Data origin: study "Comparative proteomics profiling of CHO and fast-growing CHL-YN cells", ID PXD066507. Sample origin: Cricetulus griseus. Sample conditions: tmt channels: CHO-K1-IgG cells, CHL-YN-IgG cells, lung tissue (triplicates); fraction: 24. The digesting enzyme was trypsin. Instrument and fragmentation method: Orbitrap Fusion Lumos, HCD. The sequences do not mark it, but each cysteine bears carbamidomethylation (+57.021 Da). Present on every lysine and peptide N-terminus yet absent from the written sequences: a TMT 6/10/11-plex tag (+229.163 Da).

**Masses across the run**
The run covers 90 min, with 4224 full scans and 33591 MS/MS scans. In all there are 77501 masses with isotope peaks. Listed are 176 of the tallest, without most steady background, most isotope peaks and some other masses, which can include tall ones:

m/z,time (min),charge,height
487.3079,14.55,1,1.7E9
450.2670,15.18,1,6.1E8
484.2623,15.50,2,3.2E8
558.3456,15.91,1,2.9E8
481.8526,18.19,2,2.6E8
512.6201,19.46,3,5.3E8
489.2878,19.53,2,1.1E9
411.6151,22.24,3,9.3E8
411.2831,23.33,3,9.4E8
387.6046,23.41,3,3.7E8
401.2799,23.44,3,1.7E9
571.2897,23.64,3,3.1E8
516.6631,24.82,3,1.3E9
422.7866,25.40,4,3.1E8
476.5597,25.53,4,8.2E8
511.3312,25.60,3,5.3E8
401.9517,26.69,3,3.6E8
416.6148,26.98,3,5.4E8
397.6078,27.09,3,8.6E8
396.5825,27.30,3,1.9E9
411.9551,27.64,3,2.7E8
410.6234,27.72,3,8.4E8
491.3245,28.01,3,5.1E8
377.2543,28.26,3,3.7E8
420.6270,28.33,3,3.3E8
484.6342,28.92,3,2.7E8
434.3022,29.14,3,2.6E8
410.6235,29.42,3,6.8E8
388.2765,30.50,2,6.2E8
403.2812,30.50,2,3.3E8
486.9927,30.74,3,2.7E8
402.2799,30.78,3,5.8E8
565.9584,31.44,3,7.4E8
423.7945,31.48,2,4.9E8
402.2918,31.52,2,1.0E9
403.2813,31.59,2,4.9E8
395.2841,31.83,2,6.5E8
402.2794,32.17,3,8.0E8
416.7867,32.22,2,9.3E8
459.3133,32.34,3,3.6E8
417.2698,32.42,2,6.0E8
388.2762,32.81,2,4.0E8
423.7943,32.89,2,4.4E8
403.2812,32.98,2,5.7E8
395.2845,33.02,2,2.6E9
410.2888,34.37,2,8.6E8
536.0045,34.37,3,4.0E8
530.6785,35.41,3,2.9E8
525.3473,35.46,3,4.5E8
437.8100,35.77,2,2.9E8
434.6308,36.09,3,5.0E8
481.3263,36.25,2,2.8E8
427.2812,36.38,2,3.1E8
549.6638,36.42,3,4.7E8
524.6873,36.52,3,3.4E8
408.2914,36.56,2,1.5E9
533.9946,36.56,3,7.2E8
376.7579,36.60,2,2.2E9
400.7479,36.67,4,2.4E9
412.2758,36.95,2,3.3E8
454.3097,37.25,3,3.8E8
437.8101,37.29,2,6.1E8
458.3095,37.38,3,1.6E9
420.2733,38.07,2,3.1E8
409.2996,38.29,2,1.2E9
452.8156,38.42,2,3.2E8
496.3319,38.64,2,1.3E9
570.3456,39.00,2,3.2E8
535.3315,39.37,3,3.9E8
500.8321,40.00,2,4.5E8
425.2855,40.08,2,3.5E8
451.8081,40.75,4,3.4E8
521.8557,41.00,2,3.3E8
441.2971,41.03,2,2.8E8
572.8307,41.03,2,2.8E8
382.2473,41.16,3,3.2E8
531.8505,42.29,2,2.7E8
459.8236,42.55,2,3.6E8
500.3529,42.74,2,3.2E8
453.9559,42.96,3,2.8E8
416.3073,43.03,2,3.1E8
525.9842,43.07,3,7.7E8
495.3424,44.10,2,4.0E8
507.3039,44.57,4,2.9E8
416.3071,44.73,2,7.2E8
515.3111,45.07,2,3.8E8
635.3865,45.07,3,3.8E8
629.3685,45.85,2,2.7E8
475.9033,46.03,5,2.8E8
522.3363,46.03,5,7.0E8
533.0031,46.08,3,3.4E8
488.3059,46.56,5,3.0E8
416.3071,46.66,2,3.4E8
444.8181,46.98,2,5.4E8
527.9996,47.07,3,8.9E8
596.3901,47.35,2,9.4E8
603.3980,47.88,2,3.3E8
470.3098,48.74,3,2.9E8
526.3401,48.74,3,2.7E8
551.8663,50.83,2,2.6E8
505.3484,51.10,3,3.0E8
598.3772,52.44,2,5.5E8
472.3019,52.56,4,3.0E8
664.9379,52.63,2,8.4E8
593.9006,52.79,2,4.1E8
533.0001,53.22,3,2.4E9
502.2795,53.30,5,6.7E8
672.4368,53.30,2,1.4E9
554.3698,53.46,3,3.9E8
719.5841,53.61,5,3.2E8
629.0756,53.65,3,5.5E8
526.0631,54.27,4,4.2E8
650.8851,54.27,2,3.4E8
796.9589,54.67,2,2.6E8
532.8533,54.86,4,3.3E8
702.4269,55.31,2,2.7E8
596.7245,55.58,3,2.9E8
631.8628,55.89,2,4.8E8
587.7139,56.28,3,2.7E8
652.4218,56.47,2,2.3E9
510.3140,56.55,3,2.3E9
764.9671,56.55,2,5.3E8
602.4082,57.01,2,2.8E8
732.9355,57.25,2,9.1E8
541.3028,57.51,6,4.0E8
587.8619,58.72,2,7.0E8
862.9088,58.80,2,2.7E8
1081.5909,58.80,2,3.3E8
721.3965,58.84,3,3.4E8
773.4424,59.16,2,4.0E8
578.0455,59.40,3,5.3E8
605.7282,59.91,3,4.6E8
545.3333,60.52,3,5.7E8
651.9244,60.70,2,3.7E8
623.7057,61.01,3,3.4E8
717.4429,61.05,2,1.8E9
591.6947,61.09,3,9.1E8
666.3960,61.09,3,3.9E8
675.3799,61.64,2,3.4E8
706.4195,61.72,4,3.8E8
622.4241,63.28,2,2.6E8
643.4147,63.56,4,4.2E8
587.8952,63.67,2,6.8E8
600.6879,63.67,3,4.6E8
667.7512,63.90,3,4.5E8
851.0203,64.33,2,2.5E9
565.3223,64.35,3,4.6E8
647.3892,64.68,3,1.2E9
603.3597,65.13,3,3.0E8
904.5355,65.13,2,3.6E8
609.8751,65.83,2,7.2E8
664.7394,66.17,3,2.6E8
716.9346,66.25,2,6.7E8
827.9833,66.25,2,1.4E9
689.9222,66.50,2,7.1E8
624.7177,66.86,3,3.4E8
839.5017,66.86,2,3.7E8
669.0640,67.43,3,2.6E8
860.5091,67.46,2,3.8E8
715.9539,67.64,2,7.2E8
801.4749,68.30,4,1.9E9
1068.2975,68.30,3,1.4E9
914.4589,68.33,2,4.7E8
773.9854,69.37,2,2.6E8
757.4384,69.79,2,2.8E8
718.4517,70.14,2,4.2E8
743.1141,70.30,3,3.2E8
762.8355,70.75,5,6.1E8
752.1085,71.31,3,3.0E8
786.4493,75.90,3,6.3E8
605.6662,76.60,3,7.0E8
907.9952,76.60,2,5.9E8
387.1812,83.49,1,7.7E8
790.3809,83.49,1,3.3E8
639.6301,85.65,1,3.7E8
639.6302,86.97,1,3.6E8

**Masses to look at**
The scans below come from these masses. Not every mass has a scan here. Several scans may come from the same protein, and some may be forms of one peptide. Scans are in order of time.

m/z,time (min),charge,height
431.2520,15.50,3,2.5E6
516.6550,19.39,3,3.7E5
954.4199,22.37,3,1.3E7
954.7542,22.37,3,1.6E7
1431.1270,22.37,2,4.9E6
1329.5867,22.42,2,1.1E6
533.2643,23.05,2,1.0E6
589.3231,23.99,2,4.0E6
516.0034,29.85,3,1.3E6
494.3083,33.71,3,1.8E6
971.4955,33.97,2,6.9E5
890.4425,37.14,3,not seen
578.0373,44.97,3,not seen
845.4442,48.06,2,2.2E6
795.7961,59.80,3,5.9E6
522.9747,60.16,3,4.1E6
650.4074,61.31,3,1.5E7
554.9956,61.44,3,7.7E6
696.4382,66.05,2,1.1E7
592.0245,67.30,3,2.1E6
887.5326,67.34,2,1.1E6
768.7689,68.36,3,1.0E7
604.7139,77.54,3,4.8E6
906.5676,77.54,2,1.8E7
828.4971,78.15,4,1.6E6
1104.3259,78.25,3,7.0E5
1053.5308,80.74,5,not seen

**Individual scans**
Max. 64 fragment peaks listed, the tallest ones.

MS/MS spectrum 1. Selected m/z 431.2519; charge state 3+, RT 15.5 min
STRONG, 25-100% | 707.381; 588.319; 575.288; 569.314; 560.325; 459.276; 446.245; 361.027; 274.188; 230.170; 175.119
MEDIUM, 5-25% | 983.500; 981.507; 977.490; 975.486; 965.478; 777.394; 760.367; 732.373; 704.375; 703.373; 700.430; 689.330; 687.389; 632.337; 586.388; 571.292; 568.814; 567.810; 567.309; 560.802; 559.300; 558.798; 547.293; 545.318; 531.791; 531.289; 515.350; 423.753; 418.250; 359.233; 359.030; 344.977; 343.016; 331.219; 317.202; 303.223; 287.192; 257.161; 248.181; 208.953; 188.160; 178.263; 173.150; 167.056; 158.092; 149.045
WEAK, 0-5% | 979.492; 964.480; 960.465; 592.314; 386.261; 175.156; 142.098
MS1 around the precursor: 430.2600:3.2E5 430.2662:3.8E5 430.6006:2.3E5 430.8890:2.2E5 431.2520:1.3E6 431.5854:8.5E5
Leading candidate: SEENAKR - 0.99
From: Rab GTPase-activating protein 1 (Rabgap1, A0A8C2LMG0)
Peak labels: 158.092 y1-NH3 | 175.119 y1 | 230.170 tag ion | 317.202 b1 | 359.233 y4 2+ | 418.250 a2 | 423.753 y5 2+ | 446.245 b2 | 515.350 y2-NH3 | 547.293 a3 | 575.288 b3 | 586.388 y3-NH3 | 689.330 b4 | 700.430 y4-NH3 | 732.373 a5 | 760.367 b5

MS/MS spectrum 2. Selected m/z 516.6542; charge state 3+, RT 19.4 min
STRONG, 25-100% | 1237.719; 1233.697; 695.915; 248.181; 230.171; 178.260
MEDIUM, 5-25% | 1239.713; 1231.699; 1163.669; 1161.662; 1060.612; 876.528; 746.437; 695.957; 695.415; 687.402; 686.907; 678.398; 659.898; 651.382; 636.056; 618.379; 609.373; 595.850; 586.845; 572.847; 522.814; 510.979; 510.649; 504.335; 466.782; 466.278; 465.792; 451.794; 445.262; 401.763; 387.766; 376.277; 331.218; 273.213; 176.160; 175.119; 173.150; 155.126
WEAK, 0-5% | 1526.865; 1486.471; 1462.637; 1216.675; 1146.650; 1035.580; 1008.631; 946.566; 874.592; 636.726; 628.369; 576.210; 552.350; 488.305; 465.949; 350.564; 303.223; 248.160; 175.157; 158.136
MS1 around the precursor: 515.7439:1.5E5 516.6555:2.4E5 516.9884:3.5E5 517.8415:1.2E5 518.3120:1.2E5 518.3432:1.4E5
Leading candidate: TNKQNQK - 0.99
From: Myosin phosphatase Rho-interacting protein (Mprip, A0A9J7GDH0)
Peak labels: 230.171 tag ion | 303.223 a1 | 331.218 b1 | 376.277 y1 | 401.763 b3 2+ | 445.262 b2 | 465.792 b4 2+ | 504.335 y2 | 510.649 precursor-H2O 3+ | 510.979 precursor-NH3 3+ | 522.814 b5 2+ | 552.350 y5 2+ | 586.845 b6 2+ | 609.373 y6 2+ | 618.379 y3 | 746.437 y4

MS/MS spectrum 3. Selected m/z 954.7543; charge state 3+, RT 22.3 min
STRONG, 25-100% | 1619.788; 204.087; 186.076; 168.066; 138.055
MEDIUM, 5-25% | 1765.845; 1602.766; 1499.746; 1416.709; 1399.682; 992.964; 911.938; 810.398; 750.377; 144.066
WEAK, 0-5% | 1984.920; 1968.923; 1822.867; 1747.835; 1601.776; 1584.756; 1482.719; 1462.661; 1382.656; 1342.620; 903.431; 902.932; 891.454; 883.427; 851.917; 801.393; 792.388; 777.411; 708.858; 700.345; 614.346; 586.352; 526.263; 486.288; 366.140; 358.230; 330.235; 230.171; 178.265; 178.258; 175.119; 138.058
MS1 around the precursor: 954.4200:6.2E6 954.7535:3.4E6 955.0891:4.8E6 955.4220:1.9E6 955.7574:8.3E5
Leading candidate: QQQYN(HexNAc4Hex3Fuc1)STYR with an M+1 precursor - 0.90
From: Ig-like domain-containing protein (A0A8C2MFY8)
Peak labels: 138.055 ox HexNAc fragment | 144.066 ox HexNAc fragment | 168.066 ox HexNAc-2H2O | 175.119 y1 | 186.076 ox HexNAc-H2O | 204.087 ox HexNAc | 230.171 tag ion | 330.235 a1 | 358.230 b1 | 366.140 ox HexHexNAc | 486.288 b2 | 526.263 y4 | 586.352 a3 | 614.346 b3 | 708.858 Y0 2+ | 777.411 b4 | 810.398 Y1 2+ | 883.427 Y1+Fuc 2+ | 891.454 b5 | 911.938 Y2 2+ | 992.964 Y3 2+ | 1416.709 Y0 | 1619.788 Y1 | 1765.845 Y1+Fuc | 1822.867 Y2 | 1968.923 Y2+Fuc | 1984.920 Y3

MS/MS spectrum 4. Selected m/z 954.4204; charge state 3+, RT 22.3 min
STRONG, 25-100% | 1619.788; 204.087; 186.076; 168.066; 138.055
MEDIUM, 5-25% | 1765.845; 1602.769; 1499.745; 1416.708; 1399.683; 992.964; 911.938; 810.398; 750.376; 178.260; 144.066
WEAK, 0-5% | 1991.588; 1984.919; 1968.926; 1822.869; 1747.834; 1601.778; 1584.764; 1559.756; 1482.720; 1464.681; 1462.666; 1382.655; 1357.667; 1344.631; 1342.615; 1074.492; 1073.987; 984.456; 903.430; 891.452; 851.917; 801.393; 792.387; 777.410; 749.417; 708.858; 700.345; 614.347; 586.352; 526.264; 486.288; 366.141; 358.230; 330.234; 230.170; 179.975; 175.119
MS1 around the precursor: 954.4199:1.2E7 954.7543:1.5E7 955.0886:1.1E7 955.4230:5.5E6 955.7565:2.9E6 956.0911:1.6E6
Leading candidate: QQQYN(HexNAc4Hex3Fuc1)STYR - 0.90
From: Ig-like domain-containing protein (A0A8C2MFY8)
Peak labels: 138.055 ox HexNAc fragment | 144.066 ox HexNAc fragment | 168.066 ox HexNAc-2H2O | 175.119 y1 | 186.076 ox HexNAc-H2O | 204.087 ox HexNAc | 230.170 tag ion | 330.234 a1 | 358.230 b1 | 366.141 ox HexHexNAc | 486.288 b2 | 526.264 y4 | 586.352 a3 | 614.347 b3 | 708.858 Y0 2+ | 749.417 a4 | 777.410 b4 | 810.398 Y1 2+ | 891.452 b5 | 911.938 Y2 2+ | 992.964 Y3 2+ | 1073.987 Y4 2+ | 1074.492 Y4 2+ iso1 | 1416.708 Y0 | 1619.788 Y1 | 1765.845 Y1+Fuc | 1822.869 Y2 | 1968.926 Y2+Fuc | 1984.919 Y3

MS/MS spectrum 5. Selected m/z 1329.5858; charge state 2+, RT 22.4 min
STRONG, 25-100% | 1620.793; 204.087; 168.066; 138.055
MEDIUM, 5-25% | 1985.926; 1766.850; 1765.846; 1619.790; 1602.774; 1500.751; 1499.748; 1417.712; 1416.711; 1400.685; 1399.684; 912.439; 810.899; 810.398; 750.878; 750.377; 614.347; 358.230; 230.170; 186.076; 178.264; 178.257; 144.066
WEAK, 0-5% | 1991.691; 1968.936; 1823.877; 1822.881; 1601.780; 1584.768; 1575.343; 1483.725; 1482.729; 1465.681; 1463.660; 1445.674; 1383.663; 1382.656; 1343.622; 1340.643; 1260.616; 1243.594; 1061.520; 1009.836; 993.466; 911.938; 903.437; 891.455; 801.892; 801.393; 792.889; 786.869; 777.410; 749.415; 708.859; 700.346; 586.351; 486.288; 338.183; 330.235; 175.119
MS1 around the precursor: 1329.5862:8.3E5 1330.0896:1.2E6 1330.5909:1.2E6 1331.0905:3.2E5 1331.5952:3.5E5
Leading candidate: QQQYN(HexNAc3Hex3Fuc1)STYR - 0.90
From: Ig-like domain-containing protein (A0A8C2MFY8)
Peak labels: 138.055 ox HexNAc fragment | 144.066 ox HexNAc fragment | 168.066 ox HexNAc-2H2O | 175.119 y1 | 186.076 ox HexNAc-H2O | 204.087 ox HexNAc | 230.170 tag ion | 330.235 a1 | 338.183 y2 | 358.230 b1 | 486.288 b2 | 586.351 a3 | 614.347 b3 | 708.859 Y0 2+ | 749.415 a4 | 777.410 b4 | 810.398 Y1 2+ | 810.899 Y1 2+ iso1 | 891.455 b5 | 911.938 Y2 2+ | 912.439 Y2 2+ iso1 | 1061.520 b7-H2O | 1416.711 Y0 | 1417.712 Y0 iso1 | 1619.790 Y1 | 1620.793 Y1 iso1 | 1765.846 Y1+Fuc | 1766.850 Y1+Fuc iso1 | 1822.881 Y2 | 1968.936 Y2+Fuc

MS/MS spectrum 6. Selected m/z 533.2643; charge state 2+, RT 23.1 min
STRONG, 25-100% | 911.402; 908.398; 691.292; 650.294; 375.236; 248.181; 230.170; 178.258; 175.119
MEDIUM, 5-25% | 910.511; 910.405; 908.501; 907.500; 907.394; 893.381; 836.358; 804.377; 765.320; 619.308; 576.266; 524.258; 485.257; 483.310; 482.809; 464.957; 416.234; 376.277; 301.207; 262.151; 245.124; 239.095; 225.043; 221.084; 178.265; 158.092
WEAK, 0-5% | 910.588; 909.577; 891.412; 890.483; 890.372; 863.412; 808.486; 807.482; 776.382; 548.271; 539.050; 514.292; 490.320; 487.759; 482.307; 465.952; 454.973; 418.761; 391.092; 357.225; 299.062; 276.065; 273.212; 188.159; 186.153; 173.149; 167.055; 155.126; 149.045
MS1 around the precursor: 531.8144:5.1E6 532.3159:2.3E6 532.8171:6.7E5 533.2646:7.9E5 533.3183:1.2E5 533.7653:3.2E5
Leading candidate: ADCDISR - 0.99
From: Myosin phosphatase Rho-interacting protein (Mprip, A0A9J7GDH0)
Peak labels: 158.092 y1-NH3 | 175.119 y1 | 230.170 tag ion | 245.124 y2-NH3 | 262.151 y2 | 273.212 a1 | 276.065 internal-DC | 301.207 b1 | 357.225 y3-H2O | 375.236 y3 | 391.092 internal-DCD | 416.234 b2 | 524.258 precursor-H2O 2+ | 548.271 a3 | 576.266 b3 | 650.294 y5 | 691.292 b4 | 765.320 y6 | 776.382 a5 | 804.377 b5 | 863.412 a6 | 891.412 b6

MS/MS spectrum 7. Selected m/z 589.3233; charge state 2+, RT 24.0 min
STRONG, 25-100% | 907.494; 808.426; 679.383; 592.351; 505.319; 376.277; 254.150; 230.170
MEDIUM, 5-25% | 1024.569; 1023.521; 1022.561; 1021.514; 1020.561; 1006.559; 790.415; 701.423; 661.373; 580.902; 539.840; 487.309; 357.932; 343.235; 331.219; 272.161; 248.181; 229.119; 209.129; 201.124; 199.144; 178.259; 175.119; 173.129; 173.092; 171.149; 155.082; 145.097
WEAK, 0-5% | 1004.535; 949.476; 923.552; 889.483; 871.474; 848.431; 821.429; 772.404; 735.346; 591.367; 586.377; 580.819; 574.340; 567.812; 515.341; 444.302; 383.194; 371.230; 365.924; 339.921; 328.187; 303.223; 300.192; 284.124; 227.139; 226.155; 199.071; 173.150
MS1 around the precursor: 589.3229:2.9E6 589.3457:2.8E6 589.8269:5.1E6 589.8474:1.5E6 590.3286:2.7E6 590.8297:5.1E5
Leading candidate: TLAANSSER - 0.90
From: IRF4-binding protein (Def6, A0A9J7KDS9)
Peak labels: 175.119 y1 | 230.170 tag ion | 303.223 a1 | 331.219 b1 | 444.302 b2 | 515.341 b3 | 586.377 b4

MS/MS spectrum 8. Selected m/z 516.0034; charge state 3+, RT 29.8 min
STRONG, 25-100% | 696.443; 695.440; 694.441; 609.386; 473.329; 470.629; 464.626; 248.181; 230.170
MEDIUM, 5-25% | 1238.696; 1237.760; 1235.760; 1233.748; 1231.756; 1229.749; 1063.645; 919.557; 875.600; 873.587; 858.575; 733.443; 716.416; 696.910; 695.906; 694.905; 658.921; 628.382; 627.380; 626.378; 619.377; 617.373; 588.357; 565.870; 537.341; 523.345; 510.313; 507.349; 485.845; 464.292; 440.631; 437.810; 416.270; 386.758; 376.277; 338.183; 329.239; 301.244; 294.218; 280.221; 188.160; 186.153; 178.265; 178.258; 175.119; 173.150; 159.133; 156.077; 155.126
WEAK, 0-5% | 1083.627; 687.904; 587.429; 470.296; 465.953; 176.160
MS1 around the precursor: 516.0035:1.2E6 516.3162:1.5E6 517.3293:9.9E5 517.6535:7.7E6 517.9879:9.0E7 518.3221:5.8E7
Leading candidate: VSTAQKPK - 0.99
From: RecQ-like DNA helicase BLM (Blm, A0A9J7GUX4)
Peak labels: 230.170 tag ion | 301.244 a1 | 329.239 b1 | 376.277 y1 | 416.270 b2 | 473.329 y2 | 537.341 b6 2+ | 565.870 y6 2+ | 588.357 b4 | 609.386 y7 2+ | 716.416 b5

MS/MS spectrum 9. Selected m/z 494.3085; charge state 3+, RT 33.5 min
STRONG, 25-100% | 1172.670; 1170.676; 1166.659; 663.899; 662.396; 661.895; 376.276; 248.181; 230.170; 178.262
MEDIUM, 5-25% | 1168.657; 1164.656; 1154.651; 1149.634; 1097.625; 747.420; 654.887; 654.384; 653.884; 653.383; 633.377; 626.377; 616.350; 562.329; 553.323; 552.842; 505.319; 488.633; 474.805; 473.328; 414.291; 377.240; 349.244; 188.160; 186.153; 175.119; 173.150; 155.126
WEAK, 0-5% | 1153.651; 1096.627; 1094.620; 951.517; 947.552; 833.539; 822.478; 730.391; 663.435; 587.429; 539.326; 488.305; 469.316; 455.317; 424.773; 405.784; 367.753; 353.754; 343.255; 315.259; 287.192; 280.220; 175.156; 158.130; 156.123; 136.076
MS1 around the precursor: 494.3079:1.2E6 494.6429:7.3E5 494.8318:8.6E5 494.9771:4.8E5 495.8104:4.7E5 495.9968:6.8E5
Leading candidate: unidentified

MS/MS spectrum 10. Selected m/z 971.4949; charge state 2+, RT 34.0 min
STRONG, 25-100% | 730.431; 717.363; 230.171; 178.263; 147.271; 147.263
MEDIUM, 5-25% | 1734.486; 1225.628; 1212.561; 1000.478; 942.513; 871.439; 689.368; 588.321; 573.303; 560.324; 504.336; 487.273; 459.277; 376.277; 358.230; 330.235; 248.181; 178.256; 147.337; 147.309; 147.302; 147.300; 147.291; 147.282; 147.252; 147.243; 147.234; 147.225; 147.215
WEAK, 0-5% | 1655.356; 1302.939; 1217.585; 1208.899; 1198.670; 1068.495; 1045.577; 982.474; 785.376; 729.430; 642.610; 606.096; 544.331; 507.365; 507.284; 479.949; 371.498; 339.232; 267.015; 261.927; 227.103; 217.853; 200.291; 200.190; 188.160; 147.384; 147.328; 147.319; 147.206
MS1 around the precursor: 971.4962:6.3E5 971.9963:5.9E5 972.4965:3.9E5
Leading candidate: QETEPGEPDPEQK - 0.99
From: Myosin phosphatase Rho-interacting protein (Mprip, A0A9J7GDH0)
Peak labels: 227.103 internal-EP | 230.171 tag ion | 330.235 a1 | 358.230 b1 | 376.277 y1 | 459.277 a2 | 487.273 b2 | 504.336 y2 | 560.324 a3 | 588.321 b3 | 689.368 a4 | 717.363 b4 | 730.431 y4 | 871.439 b6 | 942.513 y6 | 982.474 b7-H2O | 1000.478 b7 | 1212.561 b9 | 1225.628 y9

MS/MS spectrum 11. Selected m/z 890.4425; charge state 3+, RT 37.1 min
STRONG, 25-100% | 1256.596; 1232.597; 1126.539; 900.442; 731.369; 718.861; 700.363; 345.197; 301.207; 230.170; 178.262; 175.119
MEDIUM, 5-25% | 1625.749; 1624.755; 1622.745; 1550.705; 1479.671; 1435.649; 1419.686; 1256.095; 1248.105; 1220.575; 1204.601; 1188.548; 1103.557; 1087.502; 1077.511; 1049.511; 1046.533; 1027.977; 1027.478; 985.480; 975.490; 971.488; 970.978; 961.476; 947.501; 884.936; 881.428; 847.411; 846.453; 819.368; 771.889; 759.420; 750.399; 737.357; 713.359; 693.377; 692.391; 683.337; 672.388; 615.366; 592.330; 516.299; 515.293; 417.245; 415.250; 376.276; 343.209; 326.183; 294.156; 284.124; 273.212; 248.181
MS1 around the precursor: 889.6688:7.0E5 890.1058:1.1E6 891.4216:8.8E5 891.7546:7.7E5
Leading candidate: ANTVGSSEAGEPGRPEAEPGELER with an M+1 precursor - 0.99
From: Myosin phosphatase Rho-interacting protein (Mprip, A0A9J7GDH0)
Peak labels: 175.119 y1 | 230.170 tag ion | 273.212 a1 | 284.124 internal-GEP | 301.207 b1 | 415.250 b2 | 417.245 y3 | 516.299 b3 | 615.366 b4 | 672.388 b5 | 683.337 y6-NH3 | 700.363 y6 | 718.861 y13 2+ | 759.420 b6 | 771.889 b14 2+ | 846.453 b7 | 847.411 y16 2+ | 884.936 b16 2+ | 900.442 y8 | 947.501 a8 | 975.490 b8 | 1027.478 y20 2+ | 1027.977 y20 2+ iso1 | 1046.533 b9 | 1103.557 b10 | 1126.539 y10 | 1204.601 a11 | 1232.597 b11 | 1419.686 y13-NH3

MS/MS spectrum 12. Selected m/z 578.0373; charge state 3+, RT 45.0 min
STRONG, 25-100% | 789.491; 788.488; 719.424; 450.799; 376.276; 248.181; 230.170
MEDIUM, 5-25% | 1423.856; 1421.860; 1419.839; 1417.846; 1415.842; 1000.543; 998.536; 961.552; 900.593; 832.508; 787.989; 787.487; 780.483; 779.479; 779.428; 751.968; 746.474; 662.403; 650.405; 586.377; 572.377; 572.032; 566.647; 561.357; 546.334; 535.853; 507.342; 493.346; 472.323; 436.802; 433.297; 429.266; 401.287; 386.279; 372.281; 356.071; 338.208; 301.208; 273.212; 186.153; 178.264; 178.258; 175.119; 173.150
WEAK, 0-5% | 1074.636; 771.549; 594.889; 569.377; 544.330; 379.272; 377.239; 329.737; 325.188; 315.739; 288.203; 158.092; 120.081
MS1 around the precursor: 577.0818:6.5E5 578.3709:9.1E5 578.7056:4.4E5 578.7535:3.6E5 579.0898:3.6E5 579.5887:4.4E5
Leading candidate: AKLELGTQGK - 0.99
From: Chromobox 4 (Cbx4, A0A8C2MKN8)
Peak labels: 230.170 tag ion | 273.212 a1 | 301.208 b1 | 329.737 b2 2+ | 376.276 y1 | 386.279 b3 2+ | 433.297 y2 | 450.799 b4 2+ | 507.342 b5 2+ | 535.853 b6 2+ | 544.330 y3-NH3 | 561.357 y3 | 572.032 precursor-H2O 3+ | 586.377 b7 2+ | 650.405 b8 2+ | 662.403 y4 | 719.424 y5 | 771.549 b3 | 832.508 y6 | 900.593 b4 | 961.552 y7 | 1074.636 y8

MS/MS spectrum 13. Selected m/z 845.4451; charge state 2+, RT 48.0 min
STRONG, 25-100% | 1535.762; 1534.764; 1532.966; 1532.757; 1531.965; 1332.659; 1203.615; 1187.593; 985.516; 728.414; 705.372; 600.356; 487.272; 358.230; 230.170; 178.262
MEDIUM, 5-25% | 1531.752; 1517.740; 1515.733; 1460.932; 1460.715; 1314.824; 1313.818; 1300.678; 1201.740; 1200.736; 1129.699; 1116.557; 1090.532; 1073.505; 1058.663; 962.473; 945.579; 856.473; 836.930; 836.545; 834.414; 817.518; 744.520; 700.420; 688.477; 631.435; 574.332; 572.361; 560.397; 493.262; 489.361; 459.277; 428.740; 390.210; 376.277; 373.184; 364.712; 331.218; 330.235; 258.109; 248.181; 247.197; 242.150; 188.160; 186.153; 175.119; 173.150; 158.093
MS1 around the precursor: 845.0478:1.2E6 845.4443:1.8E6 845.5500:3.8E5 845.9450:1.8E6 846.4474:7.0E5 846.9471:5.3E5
Leading candidate: QELQQEMALQSR - 0.99
From: IRF4-binding protein (Def6, A0A9J7KDS9)
Peak labels: 158.093 y1-NH3 | 175.119 y1 | 230.170 tag ion | 242.150 internal-LQ | 258.109 internal-QE | 330.235 a1 | 358.230 b1 | 373.184 y3-NH3 | 390.210 y3 | 459.277 a2 | 487.272 b2 | 572.361 a3 | 574.332 y5 | 600.356 b3 | 700.420 a4 | 705.372 y6 | 728.414 b4 | 834.414 y7 | 836.930 precursor-NH3 2+ | 856.473 b5 | 962.473 y8 | 985.516 b6 | 1073.505 y9-NH3 | 1090.532 y9 | 1116.557 b7 | 1187.593 b8 | 1203.615 y10 | 1300.678 b9 | 1332.659 y11
Likely interfering peptide: TKEQLAALK (2+, m/z 845.05): 376.277 y1 | 489.361 y2 | 560.397 y3 | 631.435 y4 | 688.477 b2 | 744.520 y5 | 817.518 b3 | 945.579 b4 | 1058.663 b5 | 1129.699 b6 | 1200.736 b7 | 1313.818 b8

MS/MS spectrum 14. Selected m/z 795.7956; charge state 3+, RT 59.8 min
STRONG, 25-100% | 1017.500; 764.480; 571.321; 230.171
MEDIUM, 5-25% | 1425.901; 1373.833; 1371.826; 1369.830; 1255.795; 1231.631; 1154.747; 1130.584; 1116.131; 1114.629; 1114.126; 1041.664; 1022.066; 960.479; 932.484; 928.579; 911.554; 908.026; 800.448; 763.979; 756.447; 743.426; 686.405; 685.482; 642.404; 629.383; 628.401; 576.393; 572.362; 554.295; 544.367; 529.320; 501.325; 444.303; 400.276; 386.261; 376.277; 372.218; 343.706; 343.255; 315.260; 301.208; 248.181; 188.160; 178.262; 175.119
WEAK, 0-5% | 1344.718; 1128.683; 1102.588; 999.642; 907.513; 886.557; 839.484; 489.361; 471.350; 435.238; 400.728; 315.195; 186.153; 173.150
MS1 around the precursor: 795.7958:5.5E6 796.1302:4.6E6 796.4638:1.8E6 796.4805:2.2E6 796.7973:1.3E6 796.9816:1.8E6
Leading candidate: LTGAGGGGCGITLLKPGLER - 0.99
From: Ubiquitin-protein ligase E3B (H671_4g13275, A0A061I590)
Peak labels: 175.119 y1 | 230.171 tag ion | 315.260 a1 | 343.255 b1 | 444.303 b2 | 471.350 internal-LK | 501.325 b3 | 544.367 a4 | 554.295 y5-NH3 | 571.321 y5 | 572.362 b4 | 628.401 y9 2+ | 629.383 b5 | 685.482 internal-TLLK | 686.405 b6 | 743.426 b7 | 800.448 b8 | 907.513 y16 2+ | 908.026 b15 2+ | 911.554 y6-NH3 | 928.579 y6 | 932.484 a9 | 960.479 b9 | 1017.500 b10 | 1022.066 y19 2+ | 1041.664 y7 | 1102.588 a11 | 1130.584 b11 | 1154.747 y8 | 1231.631 b12 | 1255.795 y9 | 1344.718 b13 | 1425.901 y11
Likely interfering peptide: AVELNM(ox)ISLK (2+, m/z 796.48): 376.277 y1 | 400.276 b2 | 489.361 y2 | 529.320 b3 | 576.393 y3 | 642.404 b4 | 756.447 b5

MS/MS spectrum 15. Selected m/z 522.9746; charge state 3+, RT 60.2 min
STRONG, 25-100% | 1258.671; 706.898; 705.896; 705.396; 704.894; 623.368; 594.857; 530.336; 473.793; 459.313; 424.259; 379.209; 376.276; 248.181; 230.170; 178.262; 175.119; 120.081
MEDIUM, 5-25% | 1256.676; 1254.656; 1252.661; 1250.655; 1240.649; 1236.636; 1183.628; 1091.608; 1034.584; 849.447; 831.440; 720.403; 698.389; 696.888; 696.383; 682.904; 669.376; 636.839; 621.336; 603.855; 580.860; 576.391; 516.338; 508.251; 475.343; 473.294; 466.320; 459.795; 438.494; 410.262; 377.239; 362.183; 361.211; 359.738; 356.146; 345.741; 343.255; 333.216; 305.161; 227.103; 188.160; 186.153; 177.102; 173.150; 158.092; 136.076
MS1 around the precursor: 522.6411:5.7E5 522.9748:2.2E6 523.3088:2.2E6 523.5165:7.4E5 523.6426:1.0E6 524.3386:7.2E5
Leading candidate: MKEVLEGFR - 0.99
From: Transforming acidic coiled-coil-containing protein 2 isoform X3 (LOC100754572, A0A9J7K4Q4)
Peak labels: 120.081 imm. F | 158.092 y1-NH3 | 175.119 y1 | 230.170 tag ion | 305.161 y2-NH3 | 333.216 a1 | 359.738 b2 2+ | 361.211 b1 | 362.183 y3-NH3 | 379.209 y3 | 424.259 b3 2+ | 473.793 b4 2+ | 508.251 y4 | 530.336 b5 2+ | 594.857 b6 2+ | 603.855 y8 2+ | 621.336 y5 | 623.368 b7 2+ | 720.403 y6 | 831.440 y7-H2O | 849.447 y7

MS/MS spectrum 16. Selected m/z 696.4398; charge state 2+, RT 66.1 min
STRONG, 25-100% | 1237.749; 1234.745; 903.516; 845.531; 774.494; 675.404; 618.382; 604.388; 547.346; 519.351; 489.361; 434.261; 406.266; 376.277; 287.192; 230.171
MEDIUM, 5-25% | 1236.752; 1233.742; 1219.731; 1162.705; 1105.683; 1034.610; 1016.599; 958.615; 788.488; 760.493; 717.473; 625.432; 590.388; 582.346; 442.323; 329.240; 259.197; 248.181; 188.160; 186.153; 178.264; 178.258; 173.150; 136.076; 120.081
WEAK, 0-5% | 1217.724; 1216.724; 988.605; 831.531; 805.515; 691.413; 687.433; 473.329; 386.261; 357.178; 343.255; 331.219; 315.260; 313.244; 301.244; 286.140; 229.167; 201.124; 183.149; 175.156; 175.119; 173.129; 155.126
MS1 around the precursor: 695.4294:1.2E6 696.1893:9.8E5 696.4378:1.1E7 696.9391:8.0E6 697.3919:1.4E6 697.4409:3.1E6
Leading candidate: GFIAGIDLK - 0.99
From: Probable ATP-dependent RNA helicase DDX23 (Ddx23, G3I6K0)
Peak labels: 120.081 imm. F | 230.171 tag ion | 259.197 a1 | 286.140 internal-GID | 287.192 b1 | 357.178 internal-AGID | 376.277 y1 | 406.266 a2 | 434.261 b2 | 489.361 y2 | 519.351 a3 | 547.346 b3 | 590.388 a4 | 604.388 y3 | 618.382 b4 | 675.404 b5 | 687.433 precursor-H2O 2+ | 717.473 y4 | 760.493 a6 | 774.494 y5 | 788.488 b6 | 845.531 y6 | 903.516 b7 | 958.615 y7 | 988.605 a8 | 1016.599 b8 | 1105.683 y8

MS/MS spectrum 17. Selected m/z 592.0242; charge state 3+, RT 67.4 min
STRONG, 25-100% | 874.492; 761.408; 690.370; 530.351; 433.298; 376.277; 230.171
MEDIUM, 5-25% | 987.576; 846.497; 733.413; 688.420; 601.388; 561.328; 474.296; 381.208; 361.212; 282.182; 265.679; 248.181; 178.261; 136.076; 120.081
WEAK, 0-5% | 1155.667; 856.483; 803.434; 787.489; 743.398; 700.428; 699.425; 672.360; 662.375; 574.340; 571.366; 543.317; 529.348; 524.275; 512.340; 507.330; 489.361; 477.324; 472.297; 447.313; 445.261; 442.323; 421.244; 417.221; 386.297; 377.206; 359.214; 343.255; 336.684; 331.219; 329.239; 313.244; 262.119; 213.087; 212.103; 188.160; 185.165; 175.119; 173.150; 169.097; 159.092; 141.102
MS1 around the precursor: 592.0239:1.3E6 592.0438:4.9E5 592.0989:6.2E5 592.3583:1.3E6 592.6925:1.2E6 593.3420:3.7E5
Leading candidate: MLSEALLVSAPGK - 0.99
From: Ubiquitin-protein ligase E3B (H671_4g13275, A0A061I590)
Peak labels: 141.102 internal-AP-CO | 169.097 internal-AP | 230.171 tag ion | 265.679 y3 2+ | 361.212 b1 | 376.277 y1 | 433.298 y2 | 474.296 b2 | 507.330 y8 2+ | 512.340 y3-H2O | 530.351 y3 | 543.317 b3-H2O | 561.328 b3 | 601.388 y4 | 662.375 a4 | 672.360 b4-H2O | 688.420 y5 | 690.370 b4 | 733.413 a5 | 743.398 b5-H2O | 761.408 b5 | 787.489 y6 | 846.497 a6 | 856.483 b6-H2O | 874.492 b6 | 987.576 b7 | 1155.667 b9-H2O

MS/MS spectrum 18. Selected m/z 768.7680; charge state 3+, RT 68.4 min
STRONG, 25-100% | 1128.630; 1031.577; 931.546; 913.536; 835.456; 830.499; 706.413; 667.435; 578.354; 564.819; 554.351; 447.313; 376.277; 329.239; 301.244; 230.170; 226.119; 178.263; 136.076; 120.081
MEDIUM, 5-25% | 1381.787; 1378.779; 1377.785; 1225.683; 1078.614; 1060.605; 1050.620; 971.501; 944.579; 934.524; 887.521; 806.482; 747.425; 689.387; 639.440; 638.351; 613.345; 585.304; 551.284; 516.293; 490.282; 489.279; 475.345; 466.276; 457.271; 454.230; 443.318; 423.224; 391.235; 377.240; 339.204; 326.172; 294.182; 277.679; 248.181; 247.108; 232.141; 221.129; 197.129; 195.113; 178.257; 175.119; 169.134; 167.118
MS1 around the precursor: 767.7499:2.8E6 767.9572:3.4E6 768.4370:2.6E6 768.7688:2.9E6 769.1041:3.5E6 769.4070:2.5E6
Leading candidate: VPQIYTFPPPVEQMAK with an M+1 precursor - 0.99
From: Ig-like domain-containing protein (A0A8C2MFY8)
Peak labels: 120.081 imm. F | 136.076 imm. Y | 167.118 internal-PP-CO | 169.134 internal-PV-CO | 195.113 internal-PP | 197.129 internal-PV | 226.119 internal-PQ | 230.170 tag ion | 294.182 internal-PPV | 301.244 a1 | 326.172 internal-PVE | 329.239 b1 | 339.204 internal-PQI | 376.277 y1 | 391.235 internal-PPPV | 423.224 internal-PPVE | 447.313 y2 | 454.230 internal-PVEQ | 516.293 y7 2+ | 551.284 internal-PPVEQ | 554.351 b3 | 564.819 y8 2+ | 578.354 y3 | 613.345 y9 2+ | 639.440 a4 | 667.435 b4 | 689.387 y4-NH3 | 706.413 y4 | 830.499 b5 | 835.456 y5 | 913.536 b6-H2O | 931.546 b6 | 934.524 y6 | 1031.577 y7 | 1050.620 a7 | 1060.605 b7-H2O | 1078.614 b7 | 1128.630 y8 | 1225.683 y9

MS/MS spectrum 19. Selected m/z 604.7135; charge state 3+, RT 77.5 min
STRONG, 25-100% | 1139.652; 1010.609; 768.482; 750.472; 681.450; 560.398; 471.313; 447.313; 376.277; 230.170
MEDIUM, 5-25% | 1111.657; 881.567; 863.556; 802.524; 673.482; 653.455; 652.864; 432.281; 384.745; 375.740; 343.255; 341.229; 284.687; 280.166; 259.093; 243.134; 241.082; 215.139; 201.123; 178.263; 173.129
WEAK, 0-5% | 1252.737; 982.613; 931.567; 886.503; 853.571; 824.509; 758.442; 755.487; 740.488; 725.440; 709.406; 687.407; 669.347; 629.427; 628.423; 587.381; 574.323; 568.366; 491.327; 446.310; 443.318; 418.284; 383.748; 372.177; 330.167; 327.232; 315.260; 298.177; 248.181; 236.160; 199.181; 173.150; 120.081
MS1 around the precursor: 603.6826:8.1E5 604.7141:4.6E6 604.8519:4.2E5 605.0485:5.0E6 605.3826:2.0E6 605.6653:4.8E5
Leading candidate: IQPLSLEELLAK - 0.99
From: Probable ATP-dependent RNA helicase DDX23 (Ddx23, G3I6K0)
Peak labels: 173.129 internal-LS-CO | 201.123 internal-LS | 215.139 internal-LE-CO | 230.170 tag ion | 241.082 internal-EE-H2O | 243.134 internal-LE | 259.093 internal-EE | 280.166 internal-PLS-H2O | 298.177 internal-PLS | 315.260 a1 | 330.167 internal-SLE | 343.255 b1 | 372.177 internal-LEE | 376.277 y1 | 443.318 a2 | 447.313 y2 | 471.313 b2 | 560.398 y3 | 568.366 b3 | 653.455 a4 | 669.347 internal-PLSLEE | 673.482 y4 | 681.450 b4 | 740.488 a5 | 750.472 b5-H2O | 768.482 b5 | 802.524 y5 | 853.571 a6 | 863.556 b6-H2O | 881.567 b6 | 931.567 y6 | 982.613 a7 | 1010.609 b7 | 1111.657 a8 | 1139.652 b8 | 1252.737 b9

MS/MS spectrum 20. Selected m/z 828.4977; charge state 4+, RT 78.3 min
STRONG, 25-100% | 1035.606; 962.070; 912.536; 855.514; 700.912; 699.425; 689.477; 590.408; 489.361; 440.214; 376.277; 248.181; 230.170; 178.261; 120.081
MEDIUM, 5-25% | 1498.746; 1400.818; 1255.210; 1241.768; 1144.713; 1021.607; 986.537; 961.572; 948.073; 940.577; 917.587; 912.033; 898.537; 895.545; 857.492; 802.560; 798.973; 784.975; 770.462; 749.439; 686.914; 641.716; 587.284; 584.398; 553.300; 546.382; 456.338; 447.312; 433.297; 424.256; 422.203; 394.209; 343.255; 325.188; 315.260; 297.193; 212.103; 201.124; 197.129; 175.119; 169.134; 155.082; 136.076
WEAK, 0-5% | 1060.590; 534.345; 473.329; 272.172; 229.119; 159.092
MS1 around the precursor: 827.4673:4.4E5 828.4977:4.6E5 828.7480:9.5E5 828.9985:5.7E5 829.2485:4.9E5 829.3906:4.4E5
Leading candidate: ILQDASEGKPVLNVFPGGLDLVTLK - 0.99
From: 1-alkyl-2-acetylglycerophosphocholine esterase (H671_2g6450, A0A061IHN3)
Peak labels: 120.081 imm. F | 155.082 internal-PG | 169.134 internal-PV-CO | 197.129 internal-PV | 201.124 internal-VT | 212.103 internal-PGG | 229.119 internal-LD | 230.170 tag ion | 315.260 a1 | 325.188 internal-PGGL | 343.255 b1 | 376.277 y1 | 424.256 internal-PVLN | 440.214 internal-PGGLD | 456.338 b2 | 489.361 y2 | 553.300 internal-PGGLDL | 584.398 b3 | 590.408 y3 | 689.477 y4 | 699.425 b4 | 700.912 b9 2+ | 749.439 b10 2+ | 770.462 b5 | 798.973 b11 2+ | 802.560 y5 | 855.514 b12 2+ | 857.492 b6 | 912.536 b13 2+ | 917.587 y6 | 962.070 b14 2+ | 986.537 b7 | 1035.606 b15 2+ | 1144.713 y9 | 1241.768 y10 | 1255.210 b20 2+ | 1400.818 b9

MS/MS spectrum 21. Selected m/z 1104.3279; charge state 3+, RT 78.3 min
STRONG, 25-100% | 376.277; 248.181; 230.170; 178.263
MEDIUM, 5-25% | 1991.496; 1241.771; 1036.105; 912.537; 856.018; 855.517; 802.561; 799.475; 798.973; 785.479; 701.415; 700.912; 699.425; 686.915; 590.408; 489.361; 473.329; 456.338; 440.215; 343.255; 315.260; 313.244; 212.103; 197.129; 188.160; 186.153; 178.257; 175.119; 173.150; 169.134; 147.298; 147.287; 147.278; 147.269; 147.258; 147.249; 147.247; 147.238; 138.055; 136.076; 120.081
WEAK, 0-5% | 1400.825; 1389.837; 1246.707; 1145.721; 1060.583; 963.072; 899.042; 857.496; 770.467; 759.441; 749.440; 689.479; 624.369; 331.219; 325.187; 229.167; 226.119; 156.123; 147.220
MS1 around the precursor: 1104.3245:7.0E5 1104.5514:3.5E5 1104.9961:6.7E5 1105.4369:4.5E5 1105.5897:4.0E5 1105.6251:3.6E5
Same neutral mass as scan 20, in a different charge state and at about the same time. The peaks in common include that scan's b12 2+, b13 2+, y1, y2, y3, y4, y5 and y10.
Leading candidate: ILQDASEGKPVLNVFPGGLDLVTLK - 0.99
From: 1-alkyl-2-acetylglycerophosphocholine esterase (H671_2g6450, A0A061IHN3)
Peak labels: 120.081 imm. F | 212.103 internal-PGG | 230.170 tag ion | 315.260 a1 | 325.187 internal-PGGL | 343.255 b1 | 376.277 y1 | 440.215 internal-PGGLD | 456.338 b2 | 489.361 y2 | 590.408 y3 | 689.479 y4 | 699.425 b4 | 700.912 b9 2+ | 701.415 b9 2+ iso1 | 749.440 b10 2+ | 770.467 b5 | 798.973 b11 2+ | 799.475 b11 2+ iso1 | 802.561 y5 | 855.517 b12 2+ | 856.018 b12 2+ iso1 | 857.496 b6 | 899.042 y15-NH3 2+ | 912.537 b13 2+ | 1241.771 y10 | 1246.707 b20-NH3 2+ | 1400.825 b9

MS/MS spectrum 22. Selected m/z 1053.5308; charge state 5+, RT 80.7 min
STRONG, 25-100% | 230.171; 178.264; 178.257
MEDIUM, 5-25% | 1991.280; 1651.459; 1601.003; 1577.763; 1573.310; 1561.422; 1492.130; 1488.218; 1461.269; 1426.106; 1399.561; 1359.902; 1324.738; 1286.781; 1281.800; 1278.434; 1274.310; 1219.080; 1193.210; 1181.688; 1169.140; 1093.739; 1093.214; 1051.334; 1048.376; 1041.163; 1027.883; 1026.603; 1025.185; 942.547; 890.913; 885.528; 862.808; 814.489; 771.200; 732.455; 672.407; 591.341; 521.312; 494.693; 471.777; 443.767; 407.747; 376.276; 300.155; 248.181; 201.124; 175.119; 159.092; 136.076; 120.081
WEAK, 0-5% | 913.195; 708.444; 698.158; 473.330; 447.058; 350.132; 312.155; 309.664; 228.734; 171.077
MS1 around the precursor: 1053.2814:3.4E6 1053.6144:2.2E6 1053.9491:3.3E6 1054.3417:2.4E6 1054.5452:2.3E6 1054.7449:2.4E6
Leading candidate: unknown

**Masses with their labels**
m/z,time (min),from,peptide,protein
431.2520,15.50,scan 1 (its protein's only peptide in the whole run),SEENAKR,Rabgap1 (rests on one peptide)
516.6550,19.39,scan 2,TNKQNQK,Mprip
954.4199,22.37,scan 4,QQQYN(HexNAc4Hex3Fuc1)STYR,Ig-like domain-containing protein (A0A8C2MFY8)
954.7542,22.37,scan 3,QQQYN(HexNAc4Hex3Fuc1)STYR with an M+1 precursor,Ig-like domain-containing protein (A0A8C2MFY8)
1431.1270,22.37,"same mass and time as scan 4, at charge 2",QQQYN(HexNAc4Hex3Fuc1)STYR,Ig-like domain-containing protein (A0A8C2MFY8)
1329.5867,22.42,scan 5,QQQYN(HexNAc3Hex3Fuc1)STYR,Ig-like domain-containing protein (A0A8C2MFY8)
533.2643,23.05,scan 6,ADCDISR,Mprip
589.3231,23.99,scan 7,TLAANSSER,Def6
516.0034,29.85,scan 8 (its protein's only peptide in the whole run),VSTAQKPK,Blm (rests on one peptide)
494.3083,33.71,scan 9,no label,-
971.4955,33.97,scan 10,QETEPGEPDPEQK,Mprip
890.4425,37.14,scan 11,ANTVGSSEAGEPGRPEAEPGELER with an M+1 precursor,Mprip
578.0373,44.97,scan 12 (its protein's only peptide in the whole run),AKLELGTQGK,Cbx4 (rests on one peptide)
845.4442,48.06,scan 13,QELQQEMALQSR,Def6
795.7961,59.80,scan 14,LTGAGGGGCGITLLKPGLER,Ubiquitin-protein ligase E3B (A0A061I590)
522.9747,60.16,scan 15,MKEVLEGFR,Transforming acidic coiled-coil-containing protein 2 isoform X3 (A0A9J7K4Q4)
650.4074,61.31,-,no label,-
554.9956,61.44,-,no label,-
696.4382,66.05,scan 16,GFIAGIDLK,Ddx23
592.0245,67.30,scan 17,MLSEALLVSAPGK,Ubiquitin-protein ligase E3B (A0A061I590)
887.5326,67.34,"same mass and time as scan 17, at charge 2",MLSEALLVSAPGK,Ubiquitin-protein ligase E3B (A0A061I590)
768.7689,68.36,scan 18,VPQIYTFPPPVEQMAK with an M+1 precursor,Ig-like domain-containing protein (A0A8C2MFY8)
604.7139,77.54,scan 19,IQPLSLEELLAK,Ddx23
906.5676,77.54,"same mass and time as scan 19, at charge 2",IQPLSLEELLAK,Ddx23
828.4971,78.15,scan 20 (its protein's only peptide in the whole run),ILQDASEGKPVLNVFPGGLDLVTLK,1-alkyl-2-acetylglycerophosphocholine esterase (A0A061IHN3) (rests on one peptide)
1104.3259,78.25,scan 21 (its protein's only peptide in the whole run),ILQDASEGKPVLNVFPGGLDLVTLK,1-alkyl-2-acetylglycerophosphocholine esterase (A0A061IHN3) (rests on one peptide)
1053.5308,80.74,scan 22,no label,-

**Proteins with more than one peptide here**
- Scans 2, 6, 10 and 11: 4 peptides of Myosin phosphatase Rho-interacting protein (Mprip, A0A9J7GDH0). These scans cover residues 151-157, 630-642, 675-698 and 2337-2343 of its 2420 residues.
- Scans 3, 4, 5 and 18: 2 peptides of Ig-like domain-containing protein (A0A8C2MFY8). These scans cover residues 176-184 and 228-243 of its 401 residues.
- Scans 7 and 13: 2 peptides of IRF4-binding protein (Def6, A0A9J7KDS9). These scans cover residues 496-507 and 599-607 of its 634 residues.
- Scans 14 and 17: 2 peptides of Ubiquitin-protein ligase E3B (H671_4g13275, A0A061I590). These scans cover residues 991-1003 and 1352-1371 of its 1416 residues.
- Scans 16 and 19: 2 peptides of Probable ATP-dependent RNA helicase DDX23 (Ddx23, G3I6K0). These scans cover residues 138-149 and 301-309 of its 819 residues.